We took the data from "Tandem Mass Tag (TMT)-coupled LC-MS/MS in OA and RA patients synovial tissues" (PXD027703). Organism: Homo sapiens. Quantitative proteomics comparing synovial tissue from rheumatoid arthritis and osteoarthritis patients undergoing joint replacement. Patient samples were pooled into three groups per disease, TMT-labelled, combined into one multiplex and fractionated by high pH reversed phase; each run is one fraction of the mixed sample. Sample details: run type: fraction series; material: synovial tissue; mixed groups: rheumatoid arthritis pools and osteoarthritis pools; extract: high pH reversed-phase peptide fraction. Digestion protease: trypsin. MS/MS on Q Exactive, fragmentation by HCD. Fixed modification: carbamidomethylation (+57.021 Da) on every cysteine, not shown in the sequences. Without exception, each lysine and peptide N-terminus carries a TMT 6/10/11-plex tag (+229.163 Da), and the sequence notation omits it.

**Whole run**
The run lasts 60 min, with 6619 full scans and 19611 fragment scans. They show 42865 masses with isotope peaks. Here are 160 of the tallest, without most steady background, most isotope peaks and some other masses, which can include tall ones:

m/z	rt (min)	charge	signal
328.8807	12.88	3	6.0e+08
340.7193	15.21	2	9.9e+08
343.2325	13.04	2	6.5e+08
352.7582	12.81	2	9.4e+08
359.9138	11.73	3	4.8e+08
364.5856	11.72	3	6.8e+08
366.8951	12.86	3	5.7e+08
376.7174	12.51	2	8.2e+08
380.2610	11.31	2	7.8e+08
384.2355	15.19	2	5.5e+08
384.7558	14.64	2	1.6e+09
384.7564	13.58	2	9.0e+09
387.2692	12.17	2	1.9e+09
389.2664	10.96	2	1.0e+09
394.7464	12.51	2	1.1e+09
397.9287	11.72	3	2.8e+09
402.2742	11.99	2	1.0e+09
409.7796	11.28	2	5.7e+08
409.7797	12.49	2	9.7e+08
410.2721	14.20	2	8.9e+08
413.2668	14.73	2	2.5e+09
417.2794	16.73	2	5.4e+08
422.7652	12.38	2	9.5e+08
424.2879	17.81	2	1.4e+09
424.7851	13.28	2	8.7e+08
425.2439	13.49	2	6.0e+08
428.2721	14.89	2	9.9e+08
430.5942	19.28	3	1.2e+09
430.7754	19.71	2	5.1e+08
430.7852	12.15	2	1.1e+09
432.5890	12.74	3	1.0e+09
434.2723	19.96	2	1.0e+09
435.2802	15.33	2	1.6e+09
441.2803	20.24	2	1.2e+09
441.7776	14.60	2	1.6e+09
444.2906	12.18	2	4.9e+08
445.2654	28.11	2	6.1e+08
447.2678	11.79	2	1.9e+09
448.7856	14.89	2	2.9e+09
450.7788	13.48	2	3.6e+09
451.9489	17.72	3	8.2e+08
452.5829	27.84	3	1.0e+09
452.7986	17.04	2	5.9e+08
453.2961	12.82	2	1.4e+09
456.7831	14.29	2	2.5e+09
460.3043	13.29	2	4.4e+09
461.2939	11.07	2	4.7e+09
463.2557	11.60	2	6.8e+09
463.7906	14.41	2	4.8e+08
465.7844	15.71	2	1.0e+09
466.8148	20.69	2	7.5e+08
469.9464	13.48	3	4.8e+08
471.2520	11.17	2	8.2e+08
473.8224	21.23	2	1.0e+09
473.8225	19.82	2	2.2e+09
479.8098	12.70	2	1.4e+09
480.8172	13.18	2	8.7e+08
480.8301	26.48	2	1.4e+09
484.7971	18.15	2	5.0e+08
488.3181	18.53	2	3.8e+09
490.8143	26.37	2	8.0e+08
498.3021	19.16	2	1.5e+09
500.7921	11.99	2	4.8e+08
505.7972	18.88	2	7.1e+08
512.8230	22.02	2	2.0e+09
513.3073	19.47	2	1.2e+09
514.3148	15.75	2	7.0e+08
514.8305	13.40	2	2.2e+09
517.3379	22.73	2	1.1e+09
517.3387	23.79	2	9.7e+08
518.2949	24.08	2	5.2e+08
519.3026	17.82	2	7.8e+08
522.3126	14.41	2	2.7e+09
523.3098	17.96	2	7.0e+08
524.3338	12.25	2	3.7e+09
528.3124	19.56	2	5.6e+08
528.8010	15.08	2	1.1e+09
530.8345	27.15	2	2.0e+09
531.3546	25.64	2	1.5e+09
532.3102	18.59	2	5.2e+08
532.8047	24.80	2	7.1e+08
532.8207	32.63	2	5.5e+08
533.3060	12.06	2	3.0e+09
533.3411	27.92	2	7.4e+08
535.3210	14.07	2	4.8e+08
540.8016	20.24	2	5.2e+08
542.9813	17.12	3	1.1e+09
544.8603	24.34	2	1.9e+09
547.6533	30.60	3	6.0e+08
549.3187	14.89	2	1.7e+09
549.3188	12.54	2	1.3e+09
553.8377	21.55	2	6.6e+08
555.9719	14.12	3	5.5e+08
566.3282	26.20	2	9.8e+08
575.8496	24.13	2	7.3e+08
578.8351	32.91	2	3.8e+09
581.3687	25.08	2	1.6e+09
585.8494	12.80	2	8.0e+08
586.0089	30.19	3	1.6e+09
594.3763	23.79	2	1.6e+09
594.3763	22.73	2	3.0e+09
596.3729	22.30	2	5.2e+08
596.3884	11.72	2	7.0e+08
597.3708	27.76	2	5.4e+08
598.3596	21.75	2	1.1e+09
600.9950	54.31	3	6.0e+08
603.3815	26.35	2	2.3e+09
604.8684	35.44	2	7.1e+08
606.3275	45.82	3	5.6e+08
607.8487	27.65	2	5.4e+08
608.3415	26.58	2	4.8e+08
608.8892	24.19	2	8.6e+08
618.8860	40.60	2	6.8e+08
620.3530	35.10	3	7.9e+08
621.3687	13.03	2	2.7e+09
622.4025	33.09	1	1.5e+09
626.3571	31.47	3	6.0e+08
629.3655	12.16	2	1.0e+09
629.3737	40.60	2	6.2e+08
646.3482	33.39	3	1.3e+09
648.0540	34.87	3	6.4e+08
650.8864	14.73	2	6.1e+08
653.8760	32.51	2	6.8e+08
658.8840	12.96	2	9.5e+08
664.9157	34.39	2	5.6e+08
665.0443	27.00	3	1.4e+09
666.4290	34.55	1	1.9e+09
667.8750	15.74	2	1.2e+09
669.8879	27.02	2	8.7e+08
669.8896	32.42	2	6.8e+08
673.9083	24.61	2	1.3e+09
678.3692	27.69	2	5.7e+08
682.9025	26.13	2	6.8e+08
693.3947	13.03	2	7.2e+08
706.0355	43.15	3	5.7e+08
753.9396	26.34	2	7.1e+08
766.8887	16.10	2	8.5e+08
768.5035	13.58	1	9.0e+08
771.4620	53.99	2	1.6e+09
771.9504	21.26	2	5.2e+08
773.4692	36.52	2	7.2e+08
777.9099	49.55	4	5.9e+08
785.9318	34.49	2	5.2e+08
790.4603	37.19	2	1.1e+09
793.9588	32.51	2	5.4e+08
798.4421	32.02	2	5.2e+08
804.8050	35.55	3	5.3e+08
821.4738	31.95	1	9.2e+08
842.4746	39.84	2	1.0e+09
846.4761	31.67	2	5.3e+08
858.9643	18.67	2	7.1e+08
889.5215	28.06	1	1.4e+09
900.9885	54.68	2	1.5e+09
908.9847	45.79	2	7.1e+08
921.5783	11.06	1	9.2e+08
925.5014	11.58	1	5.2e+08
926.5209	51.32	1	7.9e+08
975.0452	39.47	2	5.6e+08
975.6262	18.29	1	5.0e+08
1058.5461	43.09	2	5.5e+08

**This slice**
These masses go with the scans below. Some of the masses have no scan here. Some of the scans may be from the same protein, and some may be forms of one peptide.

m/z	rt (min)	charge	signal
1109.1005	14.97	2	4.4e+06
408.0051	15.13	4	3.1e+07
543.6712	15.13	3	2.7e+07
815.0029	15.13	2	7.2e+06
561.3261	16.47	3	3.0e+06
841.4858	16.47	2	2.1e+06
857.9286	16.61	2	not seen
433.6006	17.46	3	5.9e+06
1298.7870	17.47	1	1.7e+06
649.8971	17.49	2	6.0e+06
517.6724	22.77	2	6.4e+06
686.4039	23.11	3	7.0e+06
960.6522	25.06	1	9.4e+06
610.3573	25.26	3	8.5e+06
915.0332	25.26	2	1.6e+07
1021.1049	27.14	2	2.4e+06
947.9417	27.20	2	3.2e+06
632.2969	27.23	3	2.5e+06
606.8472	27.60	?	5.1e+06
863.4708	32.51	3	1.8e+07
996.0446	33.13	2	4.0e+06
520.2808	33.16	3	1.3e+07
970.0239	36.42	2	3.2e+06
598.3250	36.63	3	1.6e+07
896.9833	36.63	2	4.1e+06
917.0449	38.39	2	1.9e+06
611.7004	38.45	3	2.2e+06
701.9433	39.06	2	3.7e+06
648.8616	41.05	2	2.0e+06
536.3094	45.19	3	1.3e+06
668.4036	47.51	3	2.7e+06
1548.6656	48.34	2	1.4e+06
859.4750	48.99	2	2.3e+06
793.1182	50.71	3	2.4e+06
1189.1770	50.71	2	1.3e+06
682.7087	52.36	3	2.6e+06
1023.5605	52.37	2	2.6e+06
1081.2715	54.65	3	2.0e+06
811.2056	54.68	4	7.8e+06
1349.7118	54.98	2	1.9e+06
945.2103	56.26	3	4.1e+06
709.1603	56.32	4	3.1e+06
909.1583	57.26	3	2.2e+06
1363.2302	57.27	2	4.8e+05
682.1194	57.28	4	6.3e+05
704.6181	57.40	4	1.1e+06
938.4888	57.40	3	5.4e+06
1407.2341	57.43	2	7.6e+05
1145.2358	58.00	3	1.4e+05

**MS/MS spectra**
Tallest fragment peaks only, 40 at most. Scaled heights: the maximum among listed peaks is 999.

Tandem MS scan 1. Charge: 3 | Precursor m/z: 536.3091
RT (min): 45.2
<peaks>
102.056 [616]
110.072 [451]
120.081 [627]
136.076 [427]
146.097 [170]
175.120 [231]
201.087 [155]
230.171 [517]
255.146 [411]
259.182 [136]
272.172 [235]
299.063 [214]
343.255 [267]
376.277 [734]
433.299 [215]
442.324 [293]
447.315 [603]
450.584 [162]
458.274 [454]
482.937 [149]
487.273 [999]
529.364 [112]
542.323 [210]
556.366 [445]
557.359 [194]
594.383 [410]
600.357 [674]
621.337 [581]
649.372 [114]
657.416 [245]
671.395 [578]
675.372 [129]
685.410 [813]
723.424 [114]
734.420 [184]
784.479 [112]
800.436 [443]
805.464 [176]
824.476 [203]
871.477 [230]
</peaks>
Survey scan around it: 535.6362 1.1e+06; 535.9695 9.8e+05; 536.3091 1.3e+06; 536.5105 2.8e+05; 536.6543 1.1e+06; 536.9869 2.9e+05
Ions assigned: y(1)+ at 175.12, y(2)+ at 272.17, y(4)+ at 458.27, y(5)+ at 621.34, y(6)+ at 734.42, y(7)+ at 805.46, b(3)+ at 487.27, b(4)+ at 600.36, b(5)+ at 671.40, b(6)+ at 800.44, b(7)+ at 871.48, y(2)-NH3+ at 255.15, int(AE) at 201.09, immonium E at 102.06, immonium Y at 136.08, cleaved tag at 230.17
Suggested sequence: AADIAEALYSVPR selected as M+2, 90%

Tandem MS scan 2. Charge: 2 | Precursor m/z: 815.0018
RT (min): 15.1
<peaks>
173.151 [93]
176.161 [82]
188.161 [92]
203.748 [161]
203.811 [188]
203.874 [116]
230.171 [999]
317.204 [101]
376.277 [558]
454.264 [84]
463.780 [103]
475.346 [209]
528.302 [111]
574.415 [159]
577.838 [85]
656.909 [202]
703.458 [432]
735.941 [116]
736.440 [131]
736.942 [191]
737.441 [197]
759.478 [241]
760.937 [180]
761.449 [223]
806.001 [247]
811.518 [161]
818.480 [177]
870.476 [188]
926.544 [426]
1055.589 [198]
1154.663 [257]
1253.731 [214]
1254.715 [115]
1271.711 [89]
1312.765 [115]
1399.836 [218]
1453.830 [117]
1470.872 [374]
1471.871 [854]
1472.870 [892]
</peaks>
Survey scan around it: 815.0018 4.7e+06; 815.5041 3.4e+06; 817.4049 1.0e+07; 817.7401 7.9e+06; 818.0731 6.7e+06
Ions assigned: y(1)+ at 376.28, y(2)+ at 475.35, y(3)+ at 574.42, y(4)+ at 703.46, y(5)+ at 818.48, y(7)++ at 656.91, b(1)+ at 317.20, b(2)+ at 454.26, b(3)+ at 811.52, b(4)+ at 926.54, b(4)++ at 463.78, b(5)+ at 1055.59, b(5)++ at 528.30, b(6)+ at 1154.66, b(6)++ at 577.84, b(7)+ at 1253.73, parent-H2O++ at 806.00, cleaved tag at 230.17
Suggested sequence: SHKDEVVK, 99%

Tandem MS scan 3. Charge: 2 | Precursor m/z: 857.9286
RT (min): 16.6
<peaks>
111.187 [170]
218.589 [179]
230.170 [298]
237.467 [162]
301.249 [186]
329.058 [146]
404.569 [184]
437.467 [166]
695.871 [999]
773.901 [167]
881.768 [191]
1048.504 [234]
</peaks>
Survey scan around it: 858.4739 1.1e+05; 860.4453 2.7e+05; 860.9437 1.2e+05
Ions assigned: none made
Suggested sequence: unassigned

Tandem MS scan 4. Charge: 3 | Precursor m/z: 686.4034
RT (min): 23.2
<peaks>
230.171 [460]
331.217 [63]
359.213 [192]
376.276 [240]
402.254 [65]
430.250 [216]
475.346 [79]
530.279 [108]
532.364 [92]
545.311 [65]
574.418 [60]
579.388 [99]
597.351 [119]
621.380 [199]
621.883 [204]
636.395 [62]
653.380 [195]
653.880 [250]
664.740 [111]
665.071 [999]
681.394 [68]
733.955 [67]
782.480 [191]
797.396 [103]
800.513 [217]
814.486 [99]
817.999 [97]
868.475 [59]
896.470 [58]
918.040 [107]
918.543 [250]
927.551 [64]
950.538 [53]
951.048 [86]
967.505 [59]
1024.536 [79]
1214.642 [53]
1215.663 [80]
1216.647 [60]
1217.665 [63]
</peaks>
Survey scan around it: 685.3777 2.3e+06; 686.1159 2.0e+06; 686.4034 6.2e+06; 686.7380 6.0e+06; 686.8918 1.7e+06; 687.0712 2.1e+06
Ions assigned: y(1)+ at 376.28, y(2)+ at 475.35, y(3)+ at 574.42, y(5)+ at 800.51, y(6)++ at 579.39, y(10)++ at 814.49, b(1)+ at 359.21, b(2)+ at 430.25, y(10)-CH4SO++ at 782.48, a(1)+ at 331.22, a(2)+ at 402.25, parent-CH4SO+++ at 665.07, cleaved tag at 230.17
Suggested sequence: EAPPM[Oxidation]EKPEVVK, 99%

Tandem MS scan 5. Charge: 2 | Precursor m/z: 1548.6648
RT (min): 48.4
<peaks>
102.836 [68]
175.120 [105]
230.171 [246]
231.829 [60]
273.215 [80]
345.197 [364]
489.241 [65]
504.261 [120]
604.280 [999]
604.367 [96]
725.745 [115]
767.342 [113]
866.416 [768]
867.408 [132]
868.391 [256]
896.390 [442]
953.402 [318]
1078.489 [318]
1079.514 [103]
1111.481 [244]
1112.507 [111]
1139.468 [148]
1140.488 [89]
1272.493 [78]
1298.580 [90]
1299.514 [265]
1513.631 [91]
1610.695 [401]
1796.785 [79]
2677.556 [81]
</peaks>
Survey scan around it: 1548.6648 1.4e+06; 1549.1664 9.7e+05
Ions assigned: y(1)+ at 175.12, y(4)+ at 504.26, y(7)+ at 866.42, y(9)+ at 1078.49, y(11)+ at 1298.58, y(15)+ at 1610.70, y(16)+ at 1796.79, b(1)+ at 345.20, b(3)+ at 489.24, b(4)+ at 604.28, b(5)+ at 767.34, b(6)+ at 896.39, b(7)+ at 953.40, b(8)+ at 1139.47, b(9)+ at 1299.51, a(6)+ at 868.39, a(8)+ at 1111.48, cleaved tag at 230.17
Suggested sequence: DGSDYEGWCWPGSAGYPDFTNPTMR selected as M+1, 99%

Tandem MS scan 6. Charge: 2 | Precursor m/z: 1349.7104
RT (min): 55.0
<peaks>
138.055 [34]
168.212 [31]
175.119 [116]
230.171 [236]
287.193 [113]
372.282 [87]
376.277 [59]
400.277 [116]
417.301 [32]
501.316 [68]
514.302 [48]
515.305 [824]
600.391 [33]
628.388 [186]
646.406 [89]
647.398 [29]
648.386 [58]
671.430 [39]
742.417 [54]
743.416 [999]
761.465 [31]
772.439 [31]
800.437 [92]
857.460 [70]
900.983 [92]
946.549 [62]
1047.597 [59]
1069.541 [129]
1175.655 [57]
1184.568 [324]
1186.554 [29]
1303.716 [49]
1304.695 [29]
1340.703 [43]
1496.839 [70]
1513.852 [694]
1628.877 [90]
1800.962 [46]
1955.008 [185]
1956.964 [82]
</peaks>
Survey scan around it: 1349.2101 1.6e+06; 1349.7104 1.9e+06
Ions assigned: y(1)+ at 175.12, y(5)+ at 501.32, y(6)+ at 648.39, y(7)+ at 761.47, y(9)+ at 946.55, y(10)+ at 1047.60, y(11)+ at 1175.66, y(12)+ at 1303.72, y(14)+ at 1513.85, y(15)+ at 1628.88, y(19)+ at 1955.01, b(1)+ at 287.19, b(2)+ at 400.28, b(3)+ at 515.31, b(4)+ at 628.39, b(5)+ at 743.42, b(6)+ at 800.44, b(7)+ at 857.46, b(9)+ at 1069.54, b(10)+ at 1184.57, y(14)-NH3+ at 1496.84, a(2)+ at 372.28, a(4)+ at 600.39, a(6)+ at 772.44, parent-NH3++ at 1340.70, cleaved tag at 230.17
Suggested sequence: GLDLN[Deamidated]GGPDDPLQQTGQLFGGLVR selected as M+1, 90%

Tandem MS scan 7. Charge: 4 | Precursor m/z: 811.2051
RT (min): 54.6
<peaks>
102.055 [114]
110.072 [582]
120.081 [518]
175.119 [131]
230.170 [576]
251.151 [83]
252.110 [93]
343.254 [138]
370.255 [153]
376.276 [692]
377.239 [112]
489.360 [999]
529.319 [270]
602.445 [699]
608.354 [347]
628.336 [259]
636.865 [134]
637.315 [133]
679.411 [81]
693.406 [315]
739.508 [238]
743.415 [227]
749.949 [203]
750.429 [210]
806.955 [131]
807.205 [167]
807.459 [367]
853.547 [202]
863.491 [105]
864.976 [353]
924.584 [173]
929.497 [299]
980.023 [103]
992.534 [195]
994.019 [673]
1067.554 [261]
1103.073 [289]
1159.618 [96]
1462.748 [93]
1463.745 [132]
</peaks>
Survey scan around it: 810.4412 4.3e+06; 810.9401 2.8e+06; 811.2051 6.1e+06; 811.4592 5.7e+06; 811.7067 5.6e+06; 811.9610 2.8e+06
Ions assigned: y(1)+ at 376.28, y(2)+ at 489.36, y(3)+ at 602.45, y(4)+ at 739.51, y(4)++ at 370.26, y(5)+ at 853.55, y(6)+ at 924.58, b(1)+ at 343.25, b(3)+ at 529.32, b(5)+ at 743.42, b(7)++ at 608.35, b(8)++ at 636.87, b(9)++ at 693.41, b(10)++ at 749.95, b(11)++ at 807.46, b(12)++ at 864.98, b(13)++ at 929.50, b(14)++ at 994.02, b(15)++ at 1067.55, b(16)++ at 1103.07, b(17)++ at 1159.62, parent-NH3++++ at 806.96, int(HL) at 251.15, int(NH) at 252.11, immonium E at 102.06, immonium H at 110.07, immonium F at 120.08, cleaved tag at 230.17, parent-NH3++++ 13C at 807.21
Suggested sequence: LADVDKDGLLDDEEFALANHLIK, 99%

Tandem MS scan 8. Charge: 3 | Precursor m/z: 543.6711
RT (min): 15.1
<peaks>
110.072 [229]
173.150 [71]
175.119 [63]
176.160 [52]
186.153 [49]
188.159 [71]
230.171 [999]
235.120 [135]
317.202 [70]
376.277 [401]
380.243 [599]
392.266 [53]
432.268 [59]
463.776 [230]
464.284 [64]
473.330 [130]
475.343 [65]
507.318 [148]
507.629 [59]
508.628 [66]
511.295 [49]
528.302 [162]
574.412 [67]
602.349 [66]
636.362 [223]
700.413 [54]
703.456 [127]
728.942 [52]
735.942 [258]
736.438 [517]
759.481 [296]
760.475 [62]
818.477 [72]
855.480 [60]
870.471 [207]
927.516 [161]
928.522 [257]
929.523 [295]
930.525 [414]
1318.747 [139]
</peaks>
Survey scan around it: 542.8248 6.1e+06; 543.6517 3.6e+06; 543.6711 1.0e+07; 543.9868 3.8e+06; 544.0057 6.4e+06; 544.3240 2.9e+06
Same neutral mass as scan 2, in a different charge state and at about the same time. Recurring here: that scan's b(1)+, b(4)++, b(5)++, y(1)+, y(2)+, y(3)+, y(4)+ and y(5)+.
Ions assigned: y(1)+ at 376.28, y(2)+ at 475.34, y(3)+ at 574.41, y(4)+ at 703.46, y(5)+ at 818.48, b(1)+ at 317.20, b(4)++ at 463.78, b(5)++ at 528.30, immonium H at 110.07, cleaved tag at 230.17
Suggested sequence: SHKDEVVK, 99%

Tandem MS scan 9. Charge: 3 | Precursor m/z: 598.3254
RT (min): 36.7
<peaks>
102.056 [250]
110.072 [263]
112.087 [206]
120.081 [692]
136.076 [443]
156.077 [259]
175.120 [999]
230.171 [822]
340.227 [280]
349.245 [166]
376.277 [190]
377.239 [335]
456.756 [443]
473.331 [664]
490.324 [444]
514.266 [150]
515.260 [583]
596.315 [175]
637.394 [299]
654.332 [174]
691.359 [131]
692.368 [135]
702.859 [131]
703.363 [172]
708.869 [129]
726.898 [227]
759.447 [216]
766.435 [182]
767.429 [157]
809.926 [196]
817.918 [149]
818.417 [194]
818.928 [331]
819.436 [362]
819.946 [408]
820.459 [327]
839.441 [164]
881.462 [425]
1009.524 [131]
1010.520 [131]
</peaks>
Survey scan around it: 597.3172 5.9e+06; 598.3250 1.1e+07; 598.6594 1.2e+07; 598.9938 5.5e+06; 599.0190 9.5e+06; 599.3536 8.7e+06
Ions assigned: y(1)+ at 175.12, y(4)+ at 515.26, y(7)++ at 456.76, y(8)++ at 514.27, y(11)++ at 708.87, b(1)+ at 377.24, b(2)+ at 490.32, b(3)+ at 637.39, b(4)+ at 766.44, b(5)+ at 881.46, b(6)+ at 1009.52, b(11)++ at 809.93, y(5)-NH3+ at 654.33, a(1)+ at 349.25, immonium E at 102.06, immonium R-NH3 at 112.09, immonium F at 120.08, cleaved tag at 230.17, b(6)+ 13C at 1010.52
Suggested sequence: FIFEDQIRPQDR, 99%

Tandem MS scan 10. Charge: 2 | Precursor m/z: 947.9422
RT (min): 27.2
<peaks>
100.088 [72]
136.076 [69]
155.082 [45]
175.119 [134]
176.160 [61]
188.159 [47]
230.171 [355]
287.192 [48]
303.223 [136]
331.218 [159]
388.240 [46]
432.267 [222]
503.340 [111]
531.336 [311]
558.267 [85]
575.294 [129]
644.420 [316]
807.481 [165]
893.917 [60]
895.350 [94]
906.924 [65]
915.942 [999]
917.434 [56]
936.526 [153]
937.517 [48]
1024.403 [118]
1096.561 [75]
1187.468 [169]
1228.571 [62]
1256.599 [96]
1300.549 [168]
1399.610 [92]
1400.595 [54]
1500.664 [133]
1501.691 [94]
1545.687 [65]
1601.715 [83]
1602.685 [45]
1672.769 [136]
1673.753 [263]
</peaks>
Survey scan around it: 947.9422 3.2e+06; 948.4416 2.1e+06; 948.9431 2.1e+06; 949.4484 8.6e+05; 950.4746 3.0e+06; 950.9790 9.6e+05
Ions assigned: y(1)+ at 175.12, b(1)+ at 331.22, b(2)+ at 432.27, b(3)+ at 531.34, b(4)+ at 644.42, b(5)+ at 807.48, b(6)+ at 936.53, b(7)+ at 1096.56, b(8)+ at 1256.60, y(5)-CH4SO+ at 575.29, y(8)-CH4SO+ at 1024.40, y(9)-CH4SO+ at 1187.47, y(10)-CH4SO+ at 1300.55, y(11)-CH4SO+ at 1399.61, y(12)-CH4SO+ at 1500.66, a(1)+ at 303.22, a(3)+ at 503.34, parent-CH4SO++ at 915.94, immonium Y at 136.08, cleaved tag at 230.17
Suggested sequence: TTVLYECCPGYM[Oxidation]R, 98%

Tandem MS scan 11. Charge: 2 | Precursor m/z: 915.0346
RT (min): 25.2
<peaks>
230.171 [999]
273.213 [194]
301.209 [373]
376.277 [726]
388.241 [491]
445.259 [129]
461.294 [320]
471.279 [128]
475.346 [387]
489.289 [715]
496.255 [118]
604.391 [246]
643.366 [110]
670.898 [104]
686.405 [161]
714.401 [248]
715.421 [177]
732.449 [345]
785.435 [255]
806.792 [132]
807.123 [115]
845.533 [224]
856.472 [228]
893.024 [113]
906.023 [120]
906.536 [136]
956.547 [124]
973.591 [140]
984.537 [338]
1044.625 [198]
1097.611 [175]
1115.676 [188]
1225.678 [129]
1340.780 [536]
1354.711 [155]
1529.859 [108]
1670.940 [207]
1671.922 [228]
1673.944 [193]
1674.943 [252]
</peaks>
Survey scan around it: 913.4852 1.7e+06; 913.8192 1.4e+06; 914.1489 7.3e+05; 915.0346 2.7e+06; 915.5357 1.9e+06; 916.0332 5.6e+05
Ions assigned: y(1)+ at 376.28, y(2)+ at 475.35, y(3)+ at 604.39, y(4)+ at 732.45, y(5)+ at 845.53, y(6)+ at 973.59, y(7)+ at 1044.63, y(8)+ at 1115.68, y(11)+ at 1340.78, y(11)++ at 670.90, b(1)+ at 301.21, b(2)+ at 388.24, b(3)+ at 489.29, b(5)+ at 643.37, b(6)+ at 714.40, b(7)+ at 785.44, b(8)+ at 856.47, b(9)+ at 984.54, b(10)+ at 1097.61, b(11)+ at 1225.68, b(12)+ at 1354.71, y(4)-NH3+ at 715.42, b(3)-H2O+ at 471.28, a(1)+ at 273.21, a(3)+ at 461.29, a(6)+ at 686.41, parent-H2O++ at 906.02, int(PGAAAQ) at 496.26, cleaved tag at 230.17
Suggested sequence: ASTPGAAAQIQEVK, 99%

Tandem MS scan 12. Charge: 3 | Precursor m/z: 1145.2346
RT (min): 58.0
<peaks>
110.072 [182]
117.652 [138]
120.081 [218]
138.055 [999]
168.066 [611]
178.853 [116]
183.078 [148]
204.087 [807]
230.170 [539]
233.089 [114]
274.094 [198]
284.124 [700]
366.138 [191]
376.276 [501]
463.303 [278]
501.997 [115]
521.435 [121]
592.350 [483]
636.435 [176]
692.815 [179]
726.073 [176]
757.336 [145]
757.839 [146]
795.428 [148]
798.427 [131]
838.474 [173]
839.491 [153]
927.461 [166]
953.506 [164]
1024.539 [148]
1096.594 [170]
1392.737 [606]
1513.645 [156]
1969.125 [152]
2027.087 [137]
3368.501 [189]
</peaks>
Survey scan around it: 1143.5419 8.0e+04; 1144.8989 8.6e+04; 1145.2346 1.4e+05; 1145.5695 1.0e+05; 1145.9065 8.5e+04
Ions assigned: none made
Suggested sequence: unassigned

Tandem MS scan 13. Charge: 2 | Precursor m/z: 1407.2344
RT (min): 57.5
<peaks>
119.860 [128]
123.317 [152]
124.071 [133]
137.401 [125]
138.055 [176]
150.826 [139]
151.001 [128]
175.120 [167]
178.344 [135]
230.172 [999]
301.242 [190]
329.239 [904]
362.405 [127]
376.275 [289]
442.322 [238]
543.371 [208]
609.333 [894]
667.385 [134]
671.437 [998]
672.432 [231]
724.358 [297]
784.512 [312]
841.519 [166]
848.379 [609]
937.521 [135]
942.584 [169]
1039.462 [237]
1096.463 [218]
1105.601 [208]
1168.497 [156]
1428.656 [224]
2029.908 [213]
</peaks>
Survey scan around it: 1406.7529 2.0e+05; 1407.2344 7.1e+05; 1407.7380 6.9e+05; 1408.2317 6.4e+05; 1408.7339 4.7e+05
Ions assigned: y(1)+ at 175.12, y(5)+ at 609.33, y(6)+ at 724.36, y(9)+ at 1039.46, y(10)+ at 1168.50, y(12)+ at 1428.66, y(18)+ at 2029.91, b(1)+ at 329.24, b(2)+ at 442.32, b(3)+ at 543.37, b(4)+ at 671.44, b(5)+ at 784.51, b(6)+ at 841.52, b(7)+ at 942.58, a(1)+ at 301.24, cleaved tag at 230.17
Suggested sequence: VLTQIGTSIQDFIEAEDDLSSFR, 99%

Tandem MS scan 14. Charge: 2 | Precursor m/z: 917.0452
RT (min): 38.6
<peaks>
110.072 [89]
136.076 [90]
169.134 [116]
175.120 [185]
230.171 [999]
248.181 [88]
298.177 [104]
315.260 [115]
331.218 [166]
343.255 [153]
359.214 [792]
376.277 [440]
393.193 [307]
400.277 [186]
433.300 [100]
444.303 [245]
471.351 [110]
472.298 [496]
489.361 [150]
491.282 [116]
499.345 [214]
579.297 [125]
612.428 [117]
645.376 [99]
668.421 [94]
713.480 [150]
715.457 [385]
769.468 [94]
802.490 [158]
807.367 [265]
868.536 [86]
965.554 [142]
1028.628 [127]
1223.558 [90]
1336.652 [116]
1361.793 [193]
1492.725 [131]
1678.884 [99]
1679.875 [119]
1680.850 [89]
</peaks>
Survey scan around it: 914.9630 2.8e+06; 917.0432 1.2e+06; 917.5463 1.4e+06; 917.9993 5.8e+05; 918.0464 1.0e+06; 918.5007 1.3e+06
Ions assigned: y(1)+ at 376.28, y(2)+ at 489.36, y(4)+ at 715.46, y(5)+ at 802.49, y(6)+ at 965.55, y(10)+ at 1361.79, b(1)+ at 359.21, b(2)+ at 472.30, b(4)+ at 668.42, b(5)+ at 769.47, b(6)+ at 868.54, y(2)-H2O+ at 471.35, a(1)+ at 331.22, a(2)+ at 444.30, int(PVT) at 298.18, immonium Y at 136.08, cleaved tag at 230.17
Suggested sequence: EIPVTVYSPEIK, 99%
Likely interfering peptide: LGVLTVTDTTPDSMR, charge 2, m/z 917.99; its peaks: y(1)+ at 175.12, y(3)+ at 393.19, b(2)+ at 400.28, b(3)+ at 499.35, b(4)+ at 612.43, b(5)+ at 713.48, y(7)+ at 807.37, b(8)+ at 1028.63, y(11)+ at 1223.56, y(12)+ at 1336.65

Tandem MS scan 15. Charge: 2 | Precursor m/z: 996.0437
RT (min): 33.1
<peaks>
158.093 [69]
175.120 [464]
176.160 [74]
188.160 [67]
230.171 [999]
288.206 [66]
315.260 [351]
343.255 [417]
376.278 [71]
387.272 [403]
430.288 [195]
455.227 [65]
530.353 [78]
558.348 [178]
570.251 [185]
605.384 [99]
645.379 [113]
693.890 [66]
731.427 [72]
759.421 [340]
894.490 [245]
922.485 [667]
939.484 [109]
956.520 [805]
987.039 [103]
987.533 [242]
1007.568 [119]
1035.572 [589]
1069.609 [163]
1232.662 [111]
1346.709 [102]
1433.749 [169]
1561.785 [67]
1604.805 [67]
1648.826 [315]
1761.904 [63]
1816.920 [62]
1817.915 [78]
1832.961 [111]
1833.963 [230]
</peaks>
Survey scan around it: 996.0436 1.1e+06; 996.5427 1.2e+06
Ions assigned: y(1)+ at 175.12, y(2)+ at 288.21, y(3)+ at 387.27, y(8)+ at 956.52, y(9)+ at 1069.61, y(10)+ at 1232.66, y(11)+ at 1346.71, y(12)+ at 1433.75, y(13)+ at 1561.79, y(14)+ at 1648.83, b(1)+ at 343.26, b(2)+ at 430.29, b(3)+ at 558.35, b(4)+ at 645.38, b(5)+ at 759.42, b(6)+ at 922.49, b(7)+ at 1035.57, b(12)+ at 1604.81, y(1)-NH3+ at 158.09, y(8)-NH3+ at 939.48, a(1)+ at 315.26, a(3)+ at 530.35, a(5)+ at 731.43, a(6)+ at 894.49, a(7)+ at 1007.57, parent-H2O++ at 987.04, parent-NH3++ at 987.53, int(PTQQ) at 455.23, int(PTQQD) at 570.25, cleaved tag at 230.17
Suggested sequence: ISQSNYIPTQQDVLR, 99%

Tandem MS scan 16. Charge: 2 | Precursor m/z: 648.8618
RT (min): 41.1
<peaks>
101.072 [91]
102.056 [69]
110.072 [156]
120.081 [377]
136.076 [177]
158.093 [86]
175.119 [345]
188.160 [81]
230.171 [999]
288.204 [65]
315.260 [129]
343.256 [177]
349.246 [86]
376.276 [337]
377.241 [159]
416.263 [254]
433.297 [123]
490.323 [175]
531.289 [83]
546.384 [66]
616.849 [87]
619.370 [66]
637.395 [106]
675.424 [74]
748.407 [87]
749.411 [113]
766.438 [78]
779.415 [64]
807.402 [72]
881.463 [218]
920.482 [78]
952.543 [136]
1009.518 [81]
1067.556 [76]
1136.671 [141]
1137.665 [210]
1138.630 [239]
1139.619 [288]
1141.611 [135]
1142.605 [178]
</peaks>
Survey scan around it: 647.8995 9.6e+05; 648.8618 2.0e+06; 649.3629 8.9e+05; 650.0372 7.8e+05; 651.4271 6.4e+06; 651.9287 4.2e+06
Compared with scan 9, the neutral mass is about 496.25 Da lighter. Shared peaks include that scan's b(1)+, b(2)+, b(3)+, b(4)+, b(5)+, b(6)+ and y(1)+.
Ions assigned: y(1)+ at 175.12, y(2)+ at 288.20, y(3)+ at 416.26, y(4)+ at 531.29, y(6)+ at 807.40, y(7)+ at 920.48, b(1)+ at 377.24, b(2)+ at 490.32, b(3)+ at 637.40, b(4)+ at 766.44, b(5)+ at 881.46, b(6)+ at 1009.52, y(1)-NH3+ at 158.09, a(1)+ at 349.25, immonium Q at 101.07, immonium E at 102.06, immonium F at 120.08, cleaved tag at 230.17
Suggested sequence: FIFEDQIR, 99%

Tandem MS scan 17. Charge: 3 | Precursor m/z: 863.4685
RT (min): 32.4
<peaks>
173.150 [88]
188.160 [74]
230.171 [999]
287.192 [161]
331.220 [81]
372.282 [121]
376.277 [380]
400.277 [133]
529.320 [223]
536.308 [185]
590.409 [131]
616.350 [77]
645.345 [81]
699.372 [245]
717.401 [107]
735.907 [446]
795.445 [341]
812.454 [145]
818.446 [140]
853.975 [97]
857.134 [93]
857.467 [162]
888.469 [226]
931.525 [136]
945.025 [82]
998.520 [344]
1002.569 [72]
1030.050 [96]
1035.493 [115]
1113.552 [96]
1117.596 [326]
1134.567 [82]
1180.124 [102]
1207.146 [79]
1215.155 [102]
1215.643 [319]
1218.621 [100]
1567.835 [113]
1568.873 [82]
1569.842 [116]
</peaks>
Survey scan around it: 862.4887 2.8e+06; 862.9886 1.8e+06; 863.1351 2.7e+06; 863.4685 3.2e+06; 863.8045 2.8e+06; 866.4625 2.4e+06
Ions assigned: none made
Suggested sequence: none found

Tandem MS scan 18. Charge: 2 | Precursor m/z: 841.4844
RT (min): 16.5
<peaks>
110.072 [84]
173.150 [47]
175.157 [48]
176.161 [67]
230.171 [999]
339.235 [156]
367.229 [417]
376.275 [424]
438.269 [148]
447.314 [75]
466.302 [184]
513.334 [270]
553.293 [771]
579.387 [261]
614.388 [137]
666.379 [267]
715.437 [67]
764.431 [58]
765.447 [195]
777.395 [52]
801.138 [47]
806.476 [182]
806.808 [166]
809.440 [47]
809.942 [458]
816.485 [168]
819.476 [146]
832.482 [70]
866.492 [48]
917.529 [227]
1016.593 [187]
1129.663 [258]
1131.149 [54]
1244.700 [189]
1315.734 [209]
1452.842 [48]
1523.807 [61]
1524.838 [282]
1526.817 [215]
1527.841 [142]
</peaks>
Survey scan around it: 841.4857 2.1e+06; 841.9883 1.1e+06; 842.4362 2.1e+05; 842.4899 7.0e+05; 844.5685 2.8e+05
Ions assigned: y(1)+ at 376.28, y(2)+ at 513.33, y(3)+ at 614.39, y(4)+ at 715.44, y(5)+ at 816.49, y(6)+ at 917.53, y(7)+ at 1016.59, y(8)+ at 1129.66, y(9)+ at 1244.70, y(10)+ at 1315.73, b(1)+ at 367.23, b(2)+ at 438.27, b(3)+ at 553.29, b(4)+ at 666.38, b(5)+ at 765.45, b(6)+ at 866.49, a(1)+ at 339.24, parent-H2O++ at 832.48, immonium H at 110.07, cleaved tag at 230.17
Suggested sequence: HADIVTTTTHK, 99%

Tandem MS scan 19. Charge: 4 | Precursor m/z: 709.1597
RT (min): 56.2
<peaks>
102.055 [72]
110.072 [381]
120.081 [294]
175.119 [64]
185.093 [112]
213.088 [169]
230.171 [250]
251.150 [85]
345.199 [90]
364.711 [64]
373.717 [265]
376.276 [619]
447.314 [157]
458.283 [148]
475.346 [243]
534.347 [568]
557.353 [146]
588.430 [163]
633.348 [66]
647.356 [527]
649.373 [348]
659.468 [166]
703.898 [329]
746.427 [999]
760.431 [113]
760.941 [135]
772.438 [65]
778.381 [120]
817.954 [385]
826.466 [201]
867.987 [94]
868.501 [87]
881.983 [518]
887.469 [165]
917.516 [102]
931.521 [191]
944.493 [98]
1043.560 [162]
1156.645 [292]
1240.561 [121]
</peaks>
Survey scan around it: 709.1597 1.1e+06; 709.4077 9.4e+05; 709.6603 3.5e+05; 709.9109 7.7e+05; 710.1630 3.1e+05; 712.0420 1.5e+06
Ions assigned: y(1)+ at 376.28, y(2)+ at 447.31, y(3)+ at 534.35, y(4)+ at 649.37, y(5)+ at 746.43, y(5)++ at 373.72, b(1)+ at 345.20, b(2)+ at 458.28, b(3)+ at 557.35, b(5)+ at 772.44, b(6)+ at 887.47, b(7)+ at 944.49, b(8)+ at 1043.56, b(9)+ at 1156.65, b(10)++ at 647.36, b(11)++ at 703.90, b(13)++ at 817.95, b(14)++ at 881.98, b(15)++ at 931.52, y(5)-H2O++ at 364.71, int(PD-CO) at 185.09, int(PD) at 213.09, int(IH) at 251.15, immonium H at 110.07, cleaved tag at 230.17
Suggested sequence: DIVTNN[Deamidated]GVIHLIDQVLIPDSAK, 98%

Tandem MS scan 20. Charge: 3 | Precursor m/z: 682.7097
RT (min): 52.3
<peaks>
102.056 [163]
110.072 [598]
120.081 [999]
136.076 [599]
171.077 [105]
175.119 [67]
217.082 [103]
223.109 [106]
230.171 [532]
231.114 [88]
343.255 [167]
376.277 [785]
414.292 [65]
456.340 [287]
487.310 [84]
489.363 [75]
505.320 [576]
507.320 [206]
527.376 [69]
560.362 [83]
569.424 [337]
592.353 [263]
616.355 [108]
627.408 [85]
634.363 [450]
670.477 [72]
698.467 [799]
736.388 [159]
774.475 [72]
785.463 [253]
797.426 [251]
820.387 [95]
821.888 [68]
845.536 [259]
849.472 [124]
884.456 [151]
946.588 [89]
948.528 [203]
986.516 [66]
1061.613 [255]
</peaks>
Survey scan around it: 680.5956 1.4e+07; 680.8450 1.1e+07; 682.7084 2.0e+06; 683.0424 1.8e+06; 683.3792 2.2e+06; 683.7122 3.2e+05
Ions assigned: y(1)+ at 376.28, y(2)+ at 505.32, y(3)+ at 634.36, y(4)+ at 797.43, y(5)+ at 884.46, b(1)+ at 343.26, b(2)+ at 456.34, b(3)+ at 569.42, b(4)+ at 698.47, b(5)+ at 845.54, b(6)+ at 946.59, b(7)+ at 1061.61, y(2)-H2O+ at 487.31, y(3)-H2O+ at 616.36, a(4)+ at 670.48, int(TD) at 217.08, immonium E at 102.06, immonium F at 120.08, immonium Y at 136.08, cleaved tag at 230.17
Suggested sequence: LLLEFTDTSYEEK, 99%
Likely interfering peptide: AIIEEYLHLNDMK, charge 3, m/z 683.05; its peaks: b(2)+ at 414.29, y(2)+ at 507.32, b(3)+ at 527.38, y(4)+ at 736.39, b(5)+ at 785.46, y(5)+ at 849.47, b(6)+ at 948.53

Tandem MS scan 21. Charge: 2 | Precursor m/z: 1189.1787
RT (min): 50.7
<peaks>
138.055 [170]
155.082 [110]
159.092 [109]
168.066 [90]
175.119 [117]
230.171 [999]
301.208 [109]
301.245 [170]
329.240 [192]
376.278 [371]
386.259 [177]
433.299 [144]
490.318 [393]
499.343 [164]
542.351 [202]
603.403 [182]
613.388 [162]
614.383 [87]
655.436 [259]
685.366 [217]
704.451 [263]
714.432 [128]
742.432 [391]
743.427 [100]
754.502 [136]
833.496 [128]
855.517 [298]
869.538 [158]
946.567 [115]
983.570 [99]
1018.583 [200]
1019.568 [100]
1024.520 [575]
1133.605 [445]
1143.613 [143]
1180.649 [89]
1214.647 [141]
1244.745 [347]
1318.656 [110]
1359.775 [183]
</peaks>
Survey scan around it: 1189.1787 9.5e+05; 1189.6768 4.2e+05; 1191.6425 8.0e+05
Ions assigned: y(1)+ at 376.28, y(2)+ at 433.30, y(3)+ at 490.32, y(4)+ at 603.40, y(5)+ at 704.45, y(6)+ at 833.50, y(10)+ at 1244.75, y(11)+ at 1359.78, b(1)+ at 329.24, b(2)+ at 386.26, b(3)+ at 499.34, b(4)+ at 613.39, b(5)+ at 742.43, b(6)+ at 855.52, b(7)+ at 1018.58, b(8)+ at 1133.61, a(1)+ at 301.25, a(5)+ at 714.43, parent-NH3++ at 1180.65, cleaved tag at 230.17
Suggested sequence: VGLNELYN[Deamidated]GQILETIGGK, 99%

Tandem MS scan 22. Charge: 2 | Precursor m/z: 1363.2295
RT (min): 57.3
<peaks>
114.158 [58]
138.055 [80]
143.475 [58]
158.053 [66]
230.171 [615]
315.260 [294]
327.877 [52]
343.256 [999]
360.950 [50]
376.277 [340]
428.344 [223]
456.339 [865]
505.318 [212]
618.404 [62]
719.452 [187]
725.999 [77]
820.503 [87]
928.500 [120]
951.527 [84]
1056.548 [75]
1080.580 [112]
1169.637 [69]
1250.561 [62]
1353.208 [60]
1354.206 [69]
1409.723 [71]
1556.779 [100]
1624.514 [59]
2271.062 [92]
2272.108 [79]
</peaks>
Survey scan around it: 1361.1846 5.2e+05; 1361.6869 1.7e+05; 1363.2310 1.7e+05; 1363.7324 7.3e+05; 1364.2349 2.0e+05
Ions assigned: y(1)+ at 376.28, y(2)+ at 505.32, y(3)+ at 618.40, y(4)+ at 719.45, y(5)+ at 820.50, y(6)+ at 951.53, y(7)+ at 1080.58, y(10)+ at 1409.72, y(11)+ at 1556.78, b(1)+ at 343.26, b(2)+ at 456.34, b(6)+ at 928.50, b(7)+ at 1056.55, b(8)+ at 1169.64, a(1)+ at 315.26, a(2)+ at 428.34, parent-H2O++ at 1354.21, cleaved tag at 230.17
Suggested sequence: LIPEMDQIFTEVEMTTLEK, 99%

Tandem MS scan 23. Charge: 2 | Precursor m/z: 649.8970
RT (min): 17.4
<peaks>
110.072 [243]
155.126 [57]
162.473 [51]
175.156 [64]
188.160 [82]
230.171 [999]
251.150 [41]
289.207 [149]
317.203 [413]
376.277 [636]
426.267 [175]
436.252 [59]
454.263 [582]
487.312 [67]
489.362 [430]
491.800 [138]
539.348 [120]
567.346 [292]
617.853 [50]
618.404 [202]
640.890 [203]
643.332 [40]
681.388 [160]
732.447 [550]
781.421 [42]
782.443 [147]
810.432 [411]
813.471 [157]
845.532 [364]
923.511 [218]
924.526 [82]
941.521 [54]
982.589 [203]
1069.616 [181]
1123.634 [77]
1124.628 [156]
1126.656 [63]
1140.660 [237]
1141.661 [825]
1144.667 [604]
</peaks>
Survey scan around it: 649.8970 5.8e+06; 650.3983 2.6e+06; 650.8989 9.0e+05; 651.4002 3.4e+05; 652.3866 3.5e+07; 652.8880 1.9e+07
Ions assigned: y(1)+ at 376.28, y(2)+ at 489.36, y(3)+ at 618.40, y(4)+ at 732.45, y(5)+ at 845.53, y(6)+ at 982.59, y(6)++ at 491.80, b(1)+ at 317.20, b(2)+ at 454.26, b(3)+ at 567.35, b(4)+ at 681.39, b(5)+ at 810.43, b(6)+ at 923.51, b(2)-H2O+ at 436.25, a(1)+ at 289.21, a(2)+ at 426.27, a(3)+ at 539.35, a(5)+ at 782.44, parent-H2O++ at 640.89, int(HL) at 251.15, immonium H at 110.07, cleaved tag at 230.17
Suggested sequence: SHLNEIK, 99%

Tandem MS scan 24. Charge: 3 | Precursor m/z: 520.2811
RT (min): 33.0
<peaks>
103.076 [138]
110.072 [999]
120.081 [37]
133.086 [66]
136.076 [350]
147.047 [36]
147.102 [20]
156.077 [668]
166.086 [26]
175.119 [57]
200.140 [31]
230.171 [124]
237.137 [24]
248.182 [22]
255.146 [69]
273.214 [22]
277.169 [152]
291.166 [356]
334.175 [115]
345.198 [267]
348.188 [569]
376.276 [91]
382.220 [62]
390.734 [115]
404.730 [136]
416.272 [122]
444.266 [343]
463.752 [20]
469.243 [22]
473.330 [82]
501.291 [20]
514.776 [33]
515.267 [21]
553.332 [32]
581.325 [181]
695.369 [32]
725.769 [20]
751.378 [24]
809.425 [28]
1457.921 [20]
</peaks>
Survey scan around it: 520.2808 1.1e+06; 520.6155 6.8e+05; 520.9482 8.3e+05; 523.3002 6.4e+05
Ions assigned: y(1)+ at 156.08, y(2)+ at 255.15, y(6)+ at 751.38, b(1)+ at 345.20, b(2)+ at 444.27, b(3)+ at 581.33, b(3)++ at 291.17, b(4)+ at 695.37, b(4)++ at 348.19, b(5)++ at 404.73, b(7)++ at 514.78, y(2)-H2O+ at 237.14, a(2)+ at 416.27, a(3)+ at 553.33, int(IYG) at 334.18, immonium H at 110.07, immonium Y at 136.08, cleaved tag at 230.17
Suggested sequence: DVHNIYGLYVH, 99%

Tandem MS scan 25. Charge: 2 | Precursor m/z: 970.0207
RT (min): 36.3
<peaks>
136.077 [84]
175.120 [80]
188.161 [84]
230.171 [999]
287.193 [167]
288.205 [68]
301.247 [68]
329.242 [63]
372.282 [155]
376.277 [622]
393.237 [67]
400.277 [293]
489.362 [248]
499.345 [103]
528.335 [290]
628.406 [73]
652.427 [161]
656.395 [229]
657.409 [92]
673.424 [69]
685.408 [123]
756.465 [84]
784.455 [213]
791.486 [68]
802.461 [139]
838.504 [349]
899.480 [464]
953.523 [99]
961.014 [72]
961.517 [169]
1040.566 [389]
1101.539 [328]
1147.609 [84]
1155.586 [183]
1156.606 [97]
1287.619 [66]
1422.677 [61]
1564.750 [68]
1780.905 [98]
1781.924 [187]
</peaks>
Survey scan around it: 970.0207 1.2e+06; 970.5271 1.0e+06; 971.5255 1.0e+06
Ions assigned: y(1)+ at 376.28, y(2)+ at 489.36, y(3)+ at 652.43, y(4)+ at 838.50, y(5)+ at 953.52, y(6)+ at 1040.57, y(7)+ at 1155.59, b(1)+ at 287.19, b(2)+ at 400.28, b(3)+ at 528.34, b(4)+ at 656.40, b(5)+ at 784.46, b(6)+ at 899.48, b(8)+ at 1101.54, b(9)+ at 1287.62, a(2)+ at 372.28, parent-H2O++ at 961.01, parent-NH3++ at 961.52, immonium Y at 136.08, cleaved tag at 230.17
Suggested sequence: GLQQQN[Deamidated]SDWYLK, 99%

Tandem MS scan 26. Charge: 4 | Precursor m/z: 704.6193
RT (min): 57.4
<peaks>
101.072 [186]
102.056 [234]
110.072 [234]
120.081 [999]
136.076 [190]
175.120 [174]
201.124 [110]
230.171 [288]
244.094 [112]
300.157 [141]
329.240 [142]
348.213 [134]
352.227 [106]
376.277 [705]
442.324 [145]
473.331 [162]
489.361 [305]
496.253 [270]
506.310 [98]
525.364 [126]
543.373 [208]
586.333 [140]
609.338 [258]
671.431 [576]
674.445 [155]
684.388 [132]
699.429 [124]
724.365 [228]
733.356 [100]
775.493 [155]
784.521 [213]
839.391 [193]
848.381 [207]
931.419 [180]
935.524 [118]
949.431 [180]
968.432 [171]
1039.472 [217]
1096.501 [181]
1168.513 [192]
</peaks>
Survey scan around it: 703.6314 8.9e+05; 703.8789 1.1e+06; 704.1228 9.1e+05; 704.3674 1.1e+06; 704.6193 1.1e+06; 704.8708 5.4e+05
Ions assigned: y(1)+ at 175.12, y(4)+ at 496.25, y(5)+ at 609.34, y(6)+ at 724.37, y(7)+ at 839.39, y(8)+ at 968.43, y(9)+ at 1039.47, y(10)+ at 1168.51, b(1)+ at 329.24, b(2)+ at 442.32, b(3)+ at 543.37, b(4)+ at 671.43, b(5)+ at 784.52, b(3)-H2O+ at 525.36, int(SI) at 201.12, int(QD) at 244.09, immonium Q at 101.07, immonium E at 102.06, immonium F at 120.08, cleaved tag at 230.17
Suggested sequence: VLTQIGTSIQDFIEAEDDLSSFR selected as M+2, 98%

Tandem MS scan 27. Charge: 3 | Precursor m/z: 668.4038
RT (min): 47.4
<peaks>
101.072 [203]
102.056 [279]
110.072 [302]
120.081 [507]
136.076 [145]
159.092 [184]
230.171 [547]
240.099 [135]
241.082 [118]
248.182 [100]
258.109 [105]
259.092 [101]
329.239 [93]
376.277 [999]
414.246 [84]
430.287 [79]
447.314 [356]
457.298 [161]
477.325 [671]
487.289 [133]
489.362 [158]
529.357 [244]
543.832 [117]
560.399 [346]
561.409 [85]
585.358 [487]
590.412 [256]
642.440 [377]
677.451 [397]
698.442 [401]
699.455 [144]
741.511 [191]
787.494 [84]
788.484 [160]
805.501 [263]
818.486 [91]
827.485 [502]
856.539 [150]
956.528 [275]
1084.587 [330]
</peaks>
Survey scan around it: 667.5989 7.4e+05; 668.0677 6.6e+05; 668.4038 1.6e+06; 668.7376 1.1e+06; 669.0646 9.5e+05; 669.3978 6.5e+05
Ions assigned: y(1)+ at 376.28, y(2)+ at 489.36, y(3)+ at 560.40, y(5)+ at 818.49, b(6)++ at 487.29, b(7)++ at 543.83, immonium E at 102.06, immonium Y at 136.08, cleaved tag at 230.17
Suggested sequence: RVEYVPLVEEALK, 98%

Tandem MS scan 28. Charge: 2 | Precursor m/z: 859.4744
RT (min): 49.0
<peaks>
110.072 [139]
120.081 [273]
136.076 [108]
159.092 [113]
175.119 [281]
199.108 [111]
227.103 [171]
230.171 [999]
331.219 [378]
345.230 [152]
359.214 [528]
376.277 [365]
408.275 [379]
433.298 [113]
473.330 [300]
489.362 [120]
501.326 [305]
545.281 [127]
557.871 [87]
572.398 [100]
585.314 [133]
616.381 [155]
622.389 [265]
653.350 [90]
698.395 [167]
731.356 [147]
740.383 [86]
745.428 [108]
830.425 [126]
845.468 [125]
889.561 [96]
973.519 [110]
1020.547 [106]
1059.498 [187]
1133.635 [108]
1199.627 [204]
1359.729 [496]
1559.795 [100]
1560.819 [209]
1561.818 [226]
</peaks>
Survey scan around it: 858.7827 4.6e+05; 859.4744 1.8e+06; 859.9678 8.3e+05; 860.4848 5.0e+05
Ions assigned: y(1)+ at 175.12, y(3)+ at 345.23, y(7)+ at 745.43, y(9)+ at 1020.55, y(10)+ at 1133.64, y(12)+ at 1359.73, b(1)+ at 359.21, b(3)+ at 585.31, b(4)+ at 698.40, b(5)+ at 845.47, b(6)+ at 973.52, a(1)+ at 331.22, immonium F at 120.08, cleaved tag at 230.17
Suggested sequence: EPELFQTVAEGLR, 99%

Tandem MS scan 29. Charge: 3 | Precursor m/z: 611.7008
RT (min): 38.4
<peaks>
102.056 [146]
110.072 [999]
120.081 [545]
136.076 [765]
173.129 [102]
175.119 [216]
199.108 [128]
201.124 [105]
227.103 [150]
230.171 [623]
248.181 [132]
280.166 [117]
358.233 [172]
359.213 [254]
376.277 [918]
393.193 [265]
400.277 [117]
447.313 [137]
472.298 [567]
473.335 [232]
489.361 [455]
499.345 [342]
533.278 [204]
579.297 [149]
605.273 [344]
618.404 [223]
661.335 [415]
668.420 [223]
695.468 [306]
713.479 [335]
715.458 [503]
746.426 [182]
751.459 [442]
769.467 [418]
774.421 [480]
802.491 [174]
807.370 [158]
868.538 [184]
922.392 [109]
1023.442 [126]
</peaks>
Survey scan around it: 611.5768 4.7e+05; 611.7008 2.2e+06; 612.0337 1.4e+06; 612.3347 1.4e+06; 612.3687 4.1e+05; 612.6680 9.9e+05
The same neutral mass as scan 14, at another charge and at about the same time. Shared peaks include that scan's b(2)+, b(4)+, b(5)+, b(6)+, y(1)+, y(2)+, y(4)+ and y(5)+.
Ions assigned: y(1)+ at 376.28, y(2)+ at 489.36, y(3)+ at 618.40, y(4)+ at 715.46, y(4)++ at 358.23, y(5)+ at 802.49, b(1)+ at 359.21, b(2)+ at 472.30, b(4)+ at 668.42, b(5)+ at 769.47, b(6)+ at 868.54, b(5)-H2O+ at 751.46, int(VT-CO) at 173.13, int(PE-CO) at 199.11, int(VT) at 201.12, int(PE) at 227.10, immonium E at 102.06, immonium Y at 136.08, cleaved tag at 230.17
Suggested sequence: EIPVTVYSPEIK, 99%
Likely interfering peptide: LGVLTVTDTTPDSMR, charge 3, m/z 612.33; its peaks: y(1)+ at 175.12, y(3)+ at 393.19, b(2)+ at 400.28, b(3)+ at 499.35, y(5)+ at 605.27, b(5)+ at 713.48, y(7)+ at 807.37, y(8)+ at 922.39, y(9)+ at 1023.44

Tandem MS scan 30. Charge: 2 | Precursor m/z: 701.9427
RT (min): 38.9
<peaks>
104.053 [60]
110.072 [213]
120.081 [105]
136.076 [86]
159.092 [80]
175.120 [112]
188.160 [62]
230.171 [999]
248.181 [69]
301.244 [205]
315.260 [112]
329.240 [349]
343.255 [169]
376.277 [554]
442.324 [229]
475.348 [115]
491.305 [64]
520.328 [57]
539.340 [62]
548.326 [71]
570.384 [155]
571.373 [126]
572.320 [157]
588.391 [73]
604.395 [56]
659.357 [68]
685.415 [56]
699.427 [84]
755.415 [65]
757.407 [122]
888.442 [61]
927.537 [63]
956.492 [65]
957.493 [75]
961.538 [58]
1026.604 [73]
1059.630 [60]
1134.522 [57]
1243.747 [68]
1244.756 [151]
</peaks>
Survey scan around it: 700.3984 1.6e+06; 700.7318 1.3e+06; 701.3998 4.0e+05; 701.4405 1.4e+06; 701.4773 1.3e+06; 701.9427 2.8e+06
Ions assigned: none made
Suggested sequence: none found

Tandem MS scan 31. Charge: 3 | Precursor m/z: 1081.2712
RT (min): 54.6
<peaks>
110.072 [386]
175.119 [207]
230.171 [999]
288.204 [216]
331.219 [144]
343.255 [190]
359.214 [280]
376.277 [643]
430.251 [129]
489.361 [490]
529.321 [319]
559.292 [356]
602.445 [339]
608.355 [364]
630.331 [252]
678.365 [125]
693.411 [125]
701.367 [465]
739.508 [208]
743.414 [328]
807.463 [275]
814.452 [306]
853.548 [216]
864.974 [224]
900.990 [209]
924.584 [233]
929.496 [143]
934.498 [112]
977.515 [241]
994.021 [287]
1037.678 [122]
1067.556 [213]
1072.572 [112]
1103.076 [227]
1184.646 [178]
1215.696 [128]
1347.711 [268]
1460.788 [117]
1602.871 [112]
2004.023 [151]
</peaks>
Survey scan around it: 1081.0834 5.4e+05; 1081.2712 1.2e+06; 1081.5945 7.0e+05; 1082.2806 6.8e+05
Same neutral mass as scan 7, in a different charge state and at about the same time. Recurring here: scan 7's b(15)++, b(16)++, y(1)+, y(2)+, y(3)+, y(4)+, y(5)+ and y(6)+.
Ions assigned: y(1)+ at 376.28, y(2)+ at 489.36, y(3)+ at 602.45, y(4)+ at 739.51, y(5)+ at 853.55, y(6)+ at 924.58, y(7)+ at 1037.68, b(1)+ at 343.26, b(3)+ at 529.32, b(5)+ at 743.41, b(7)+ at 1215.70, b(7)++ at 608.36, b(9)++ at 693.41, b(11)++ at 807.46, b(12)++ at 864.97, b(13)++ at 929.50, b(14)++ at 994.02, b(15)++ at 1067.56, b(16)++ at 1103.08, immonium H at 110.07, cleaved tag at 230.17
Suggested sequence: LADVDKDGLLDDEEFALANHLIK, 99%

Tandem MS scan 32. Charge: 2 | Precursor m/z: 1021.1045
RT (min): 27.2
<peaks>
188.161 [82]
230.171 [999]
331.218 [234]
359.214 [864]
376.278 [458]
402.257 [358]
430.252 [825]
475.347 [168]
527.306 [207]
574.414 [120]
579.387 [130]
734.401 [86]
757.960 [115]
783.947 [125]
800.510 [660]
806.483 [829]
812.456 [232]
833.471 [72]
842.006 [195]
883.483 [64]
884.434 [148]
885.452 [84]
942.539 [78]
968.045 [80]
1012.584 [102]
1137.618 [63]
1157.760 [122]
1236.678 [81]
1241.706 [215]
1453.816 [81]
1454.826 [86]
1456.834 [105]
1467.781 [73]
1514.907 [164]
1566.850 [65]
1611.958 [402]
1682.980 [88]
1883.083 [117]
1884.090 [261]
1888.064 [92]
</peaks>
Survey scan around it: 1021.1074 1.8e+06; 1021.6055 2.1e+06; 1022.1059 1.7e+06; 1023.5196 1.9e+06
Compared with scan 4, the neutral mass is about 15.99 Da lighter. Recurring here: that scan's b(1)+, b(2)+, y(1)+, y(2)+, y(3)+, y(5)+ and y(6)++. Shifted by that mass, divided by the ion's charge: that scan's y(10)++ to 806.48.
Ions assigned: y(1)+ at 376.28, y(2)+ at 475.35, y(3)+ at 574.41, y(5)+ at 800.51, y(6)+ at 1157.76, y(6)++ at 579.39, y(9)+ at 1514.91, y(9)++ at 757.96, y(10)+ at 1611.96, y(10)++ at 806.48, y(11)+ at 1682.98, y(11)++ at 842.01, b(1)+ at 359.21, b(2)+ at 430.25, b(3)+ at 527.31, b(6)+ at 884.43, b(7)+ at 1241.71, b(9)+ at 1467.78, b(9)++ at 734.40, b(10)+ at 1566.85, b(10)++ at 783.95, b(11)++ at 833.47, a(1)+ at 331.22, a(2)+ at 402.26, parent-NH3++ at 1012.58, int(PPMEK) at 812.46, cleaved tag at 230.17
Suggested sequence: EAPPMEKPEVVK, 99%

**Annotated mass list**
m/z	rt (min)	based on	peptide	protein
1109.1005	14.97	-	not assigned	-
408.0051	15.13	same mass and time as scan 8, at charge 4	SHKDEVVK	IQGAP1
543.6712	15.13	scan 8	SHKDEVVK	IQGAP1
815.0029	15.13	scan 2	SHKDEVVK	IQGAP1
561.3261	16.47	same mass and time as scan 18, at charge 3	HADIVTTTTHK	SHMT2
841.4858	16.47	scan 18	HADIVTTTTHK	SHMT2
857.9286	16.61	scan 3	not assigned	-
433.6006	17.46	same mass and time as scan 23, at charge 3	SHLNEIK	CPA3
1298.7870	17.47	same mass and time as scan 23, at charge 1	SHLNEIK	CPA3
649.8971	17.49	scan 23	SHLNEIK	CPA3
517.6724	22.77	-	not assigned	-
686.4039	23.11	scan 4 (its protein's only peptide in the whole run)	EAPPM[Oxidation]EKPEVVK	RPS15 (rests on one peptide)
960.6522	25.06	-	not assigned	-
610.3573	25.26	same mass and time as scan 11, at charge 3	ASTPGAAAQIQEVK	SLC4A1
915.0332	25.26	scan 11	ASTPGAAAQIQEVK	SLC4A1
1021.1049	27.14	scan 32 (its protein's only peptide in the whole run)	EAPPMEKPEVVK	RPS15 (rests on one peptide)
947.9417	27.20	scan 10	TTVLYECCPGYM[Oxidation]R	POSTN
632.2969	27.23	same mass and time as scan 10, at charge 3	TTVLYECCPGYM[Oxidation]R	POSTN
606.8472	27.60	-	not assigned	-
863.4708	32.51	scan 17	not assigned	-
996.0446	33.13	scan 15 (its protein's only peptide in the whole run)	ISQSNYIPTQQDVLR	GNAI3 (rests on one peptide)
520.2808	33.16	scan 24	DVHNIYGLYVH	GANAB
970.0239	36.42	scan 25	GLQQQN[Deamidated]SDWYLK	IQGAP1
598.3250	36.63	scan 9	FIFEDQIRPQDR	SLC4A1
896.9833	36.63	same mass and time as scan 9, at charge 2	FIFEDQIRPQDR	SLC4A1
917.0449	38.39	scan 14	EIPVTVYSPEIK	a variant or close relative of POSTN
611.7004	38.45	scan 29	EIPVTVYSPEIK	a variant or close relative of POSTN
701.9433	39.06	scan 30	not assigned	-
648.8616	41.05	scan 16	FIFEDQIR	SLC4A1
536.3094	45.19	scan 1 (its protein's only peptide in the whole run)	AADIAEALYSVPR selected as M+2	EBF2 (or a close relative) (rests on one peptide)
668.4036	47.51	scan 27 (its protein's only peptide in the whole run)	RVEYVPLVEEALK	ACSS3 (rests on one peptide)
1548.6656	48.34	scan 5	DGSDYEGWCWPGSAGYPDFTNPTMR selected as M+1	GANAB
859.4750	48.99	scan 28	EPELFQTVAEGLR	EHD1
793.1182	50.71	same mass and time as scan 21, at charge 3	VGLNELYN[Deamidated]GQILETIGGK	POSTN
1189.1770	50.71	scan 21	VGLNELYN[Deamidated]GQILETIGGK	POSTN
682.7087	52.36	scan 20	LLLEFTDTSYEEK	GSTM3
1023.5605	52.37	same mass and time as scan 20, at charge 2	LLLEFTDTSYEEK	GSTM3
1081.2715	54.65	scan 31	LADVDKDGLLDDEEFALANHLIK	EHD1
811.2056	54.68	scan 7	LADVDKDGLLDDEEFALANHLIK	EHD1
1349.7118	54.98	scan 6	GLDLN[Deamidated]GGPDDPLQQTGQLFGGLVR selected as M+1	SLC4A1
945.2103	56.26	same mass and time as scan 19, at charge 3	DIVTNN[Deamidated]GVIHLIDQVLIPDSAK	POSTN
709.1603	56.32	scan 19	DIVTNN[Deamidated]GVIHLIDQVLIPDSAK	POSTN
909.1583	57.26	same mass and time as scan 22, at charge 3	LIPEMDQIFTEVEMTTLEK	HYOU1
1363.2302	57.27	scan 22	LIPEMDQIFTEVEMTTLEK	HYOU1
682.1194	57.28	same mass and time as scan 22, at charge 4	LIPEMDQIFTEVEMTTLEK	HYOU1
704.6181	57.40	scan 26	VLTQIGTSIQDFIEAEDDLSSFR selected as M+2	POSTN
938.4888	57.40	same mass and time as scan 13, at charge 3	VLTQIGTSIQDFIEAEDDLSSFR	POSTN
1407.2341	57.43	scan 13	VLTQIGTSIQDFIEAEDDLSSFR	POSTN
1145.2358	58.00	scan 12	not assigned	-

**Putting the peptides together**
- Scans 2, 8 and 25: 2 peptides of Ras GTPase-activating-like protein IQGAP1 (IQGAP1, P46940). These scans cover residues 337-348 and 804-811 of its 1657 residues.
- Scans 5 and 24: 2 peptides of Neutral alpha-glucosidase AB (GANAB, Q14697). These scans cover residues 494-518 and 570-580 of its 944 residues.
- Scans 6, 9, 11 and 16: 4 peptides of Band 3 anion transport protein (SLC4A1, P02730). These scans cover residues 139-150, 361-384 and 744-757 of its 911 residues.
- Scans 7, 28 and 31: 2 peptides of EH domain-containing protein 1 (EHD1, Q9H4M9). These scans cover residues 14-26 and 487-509 of its 534 residues.
- Scans 10, 13, 14, 19, 21, 26 and 29: 5 peptides of Periostin (POSTN, Q15063) or of its close relatives.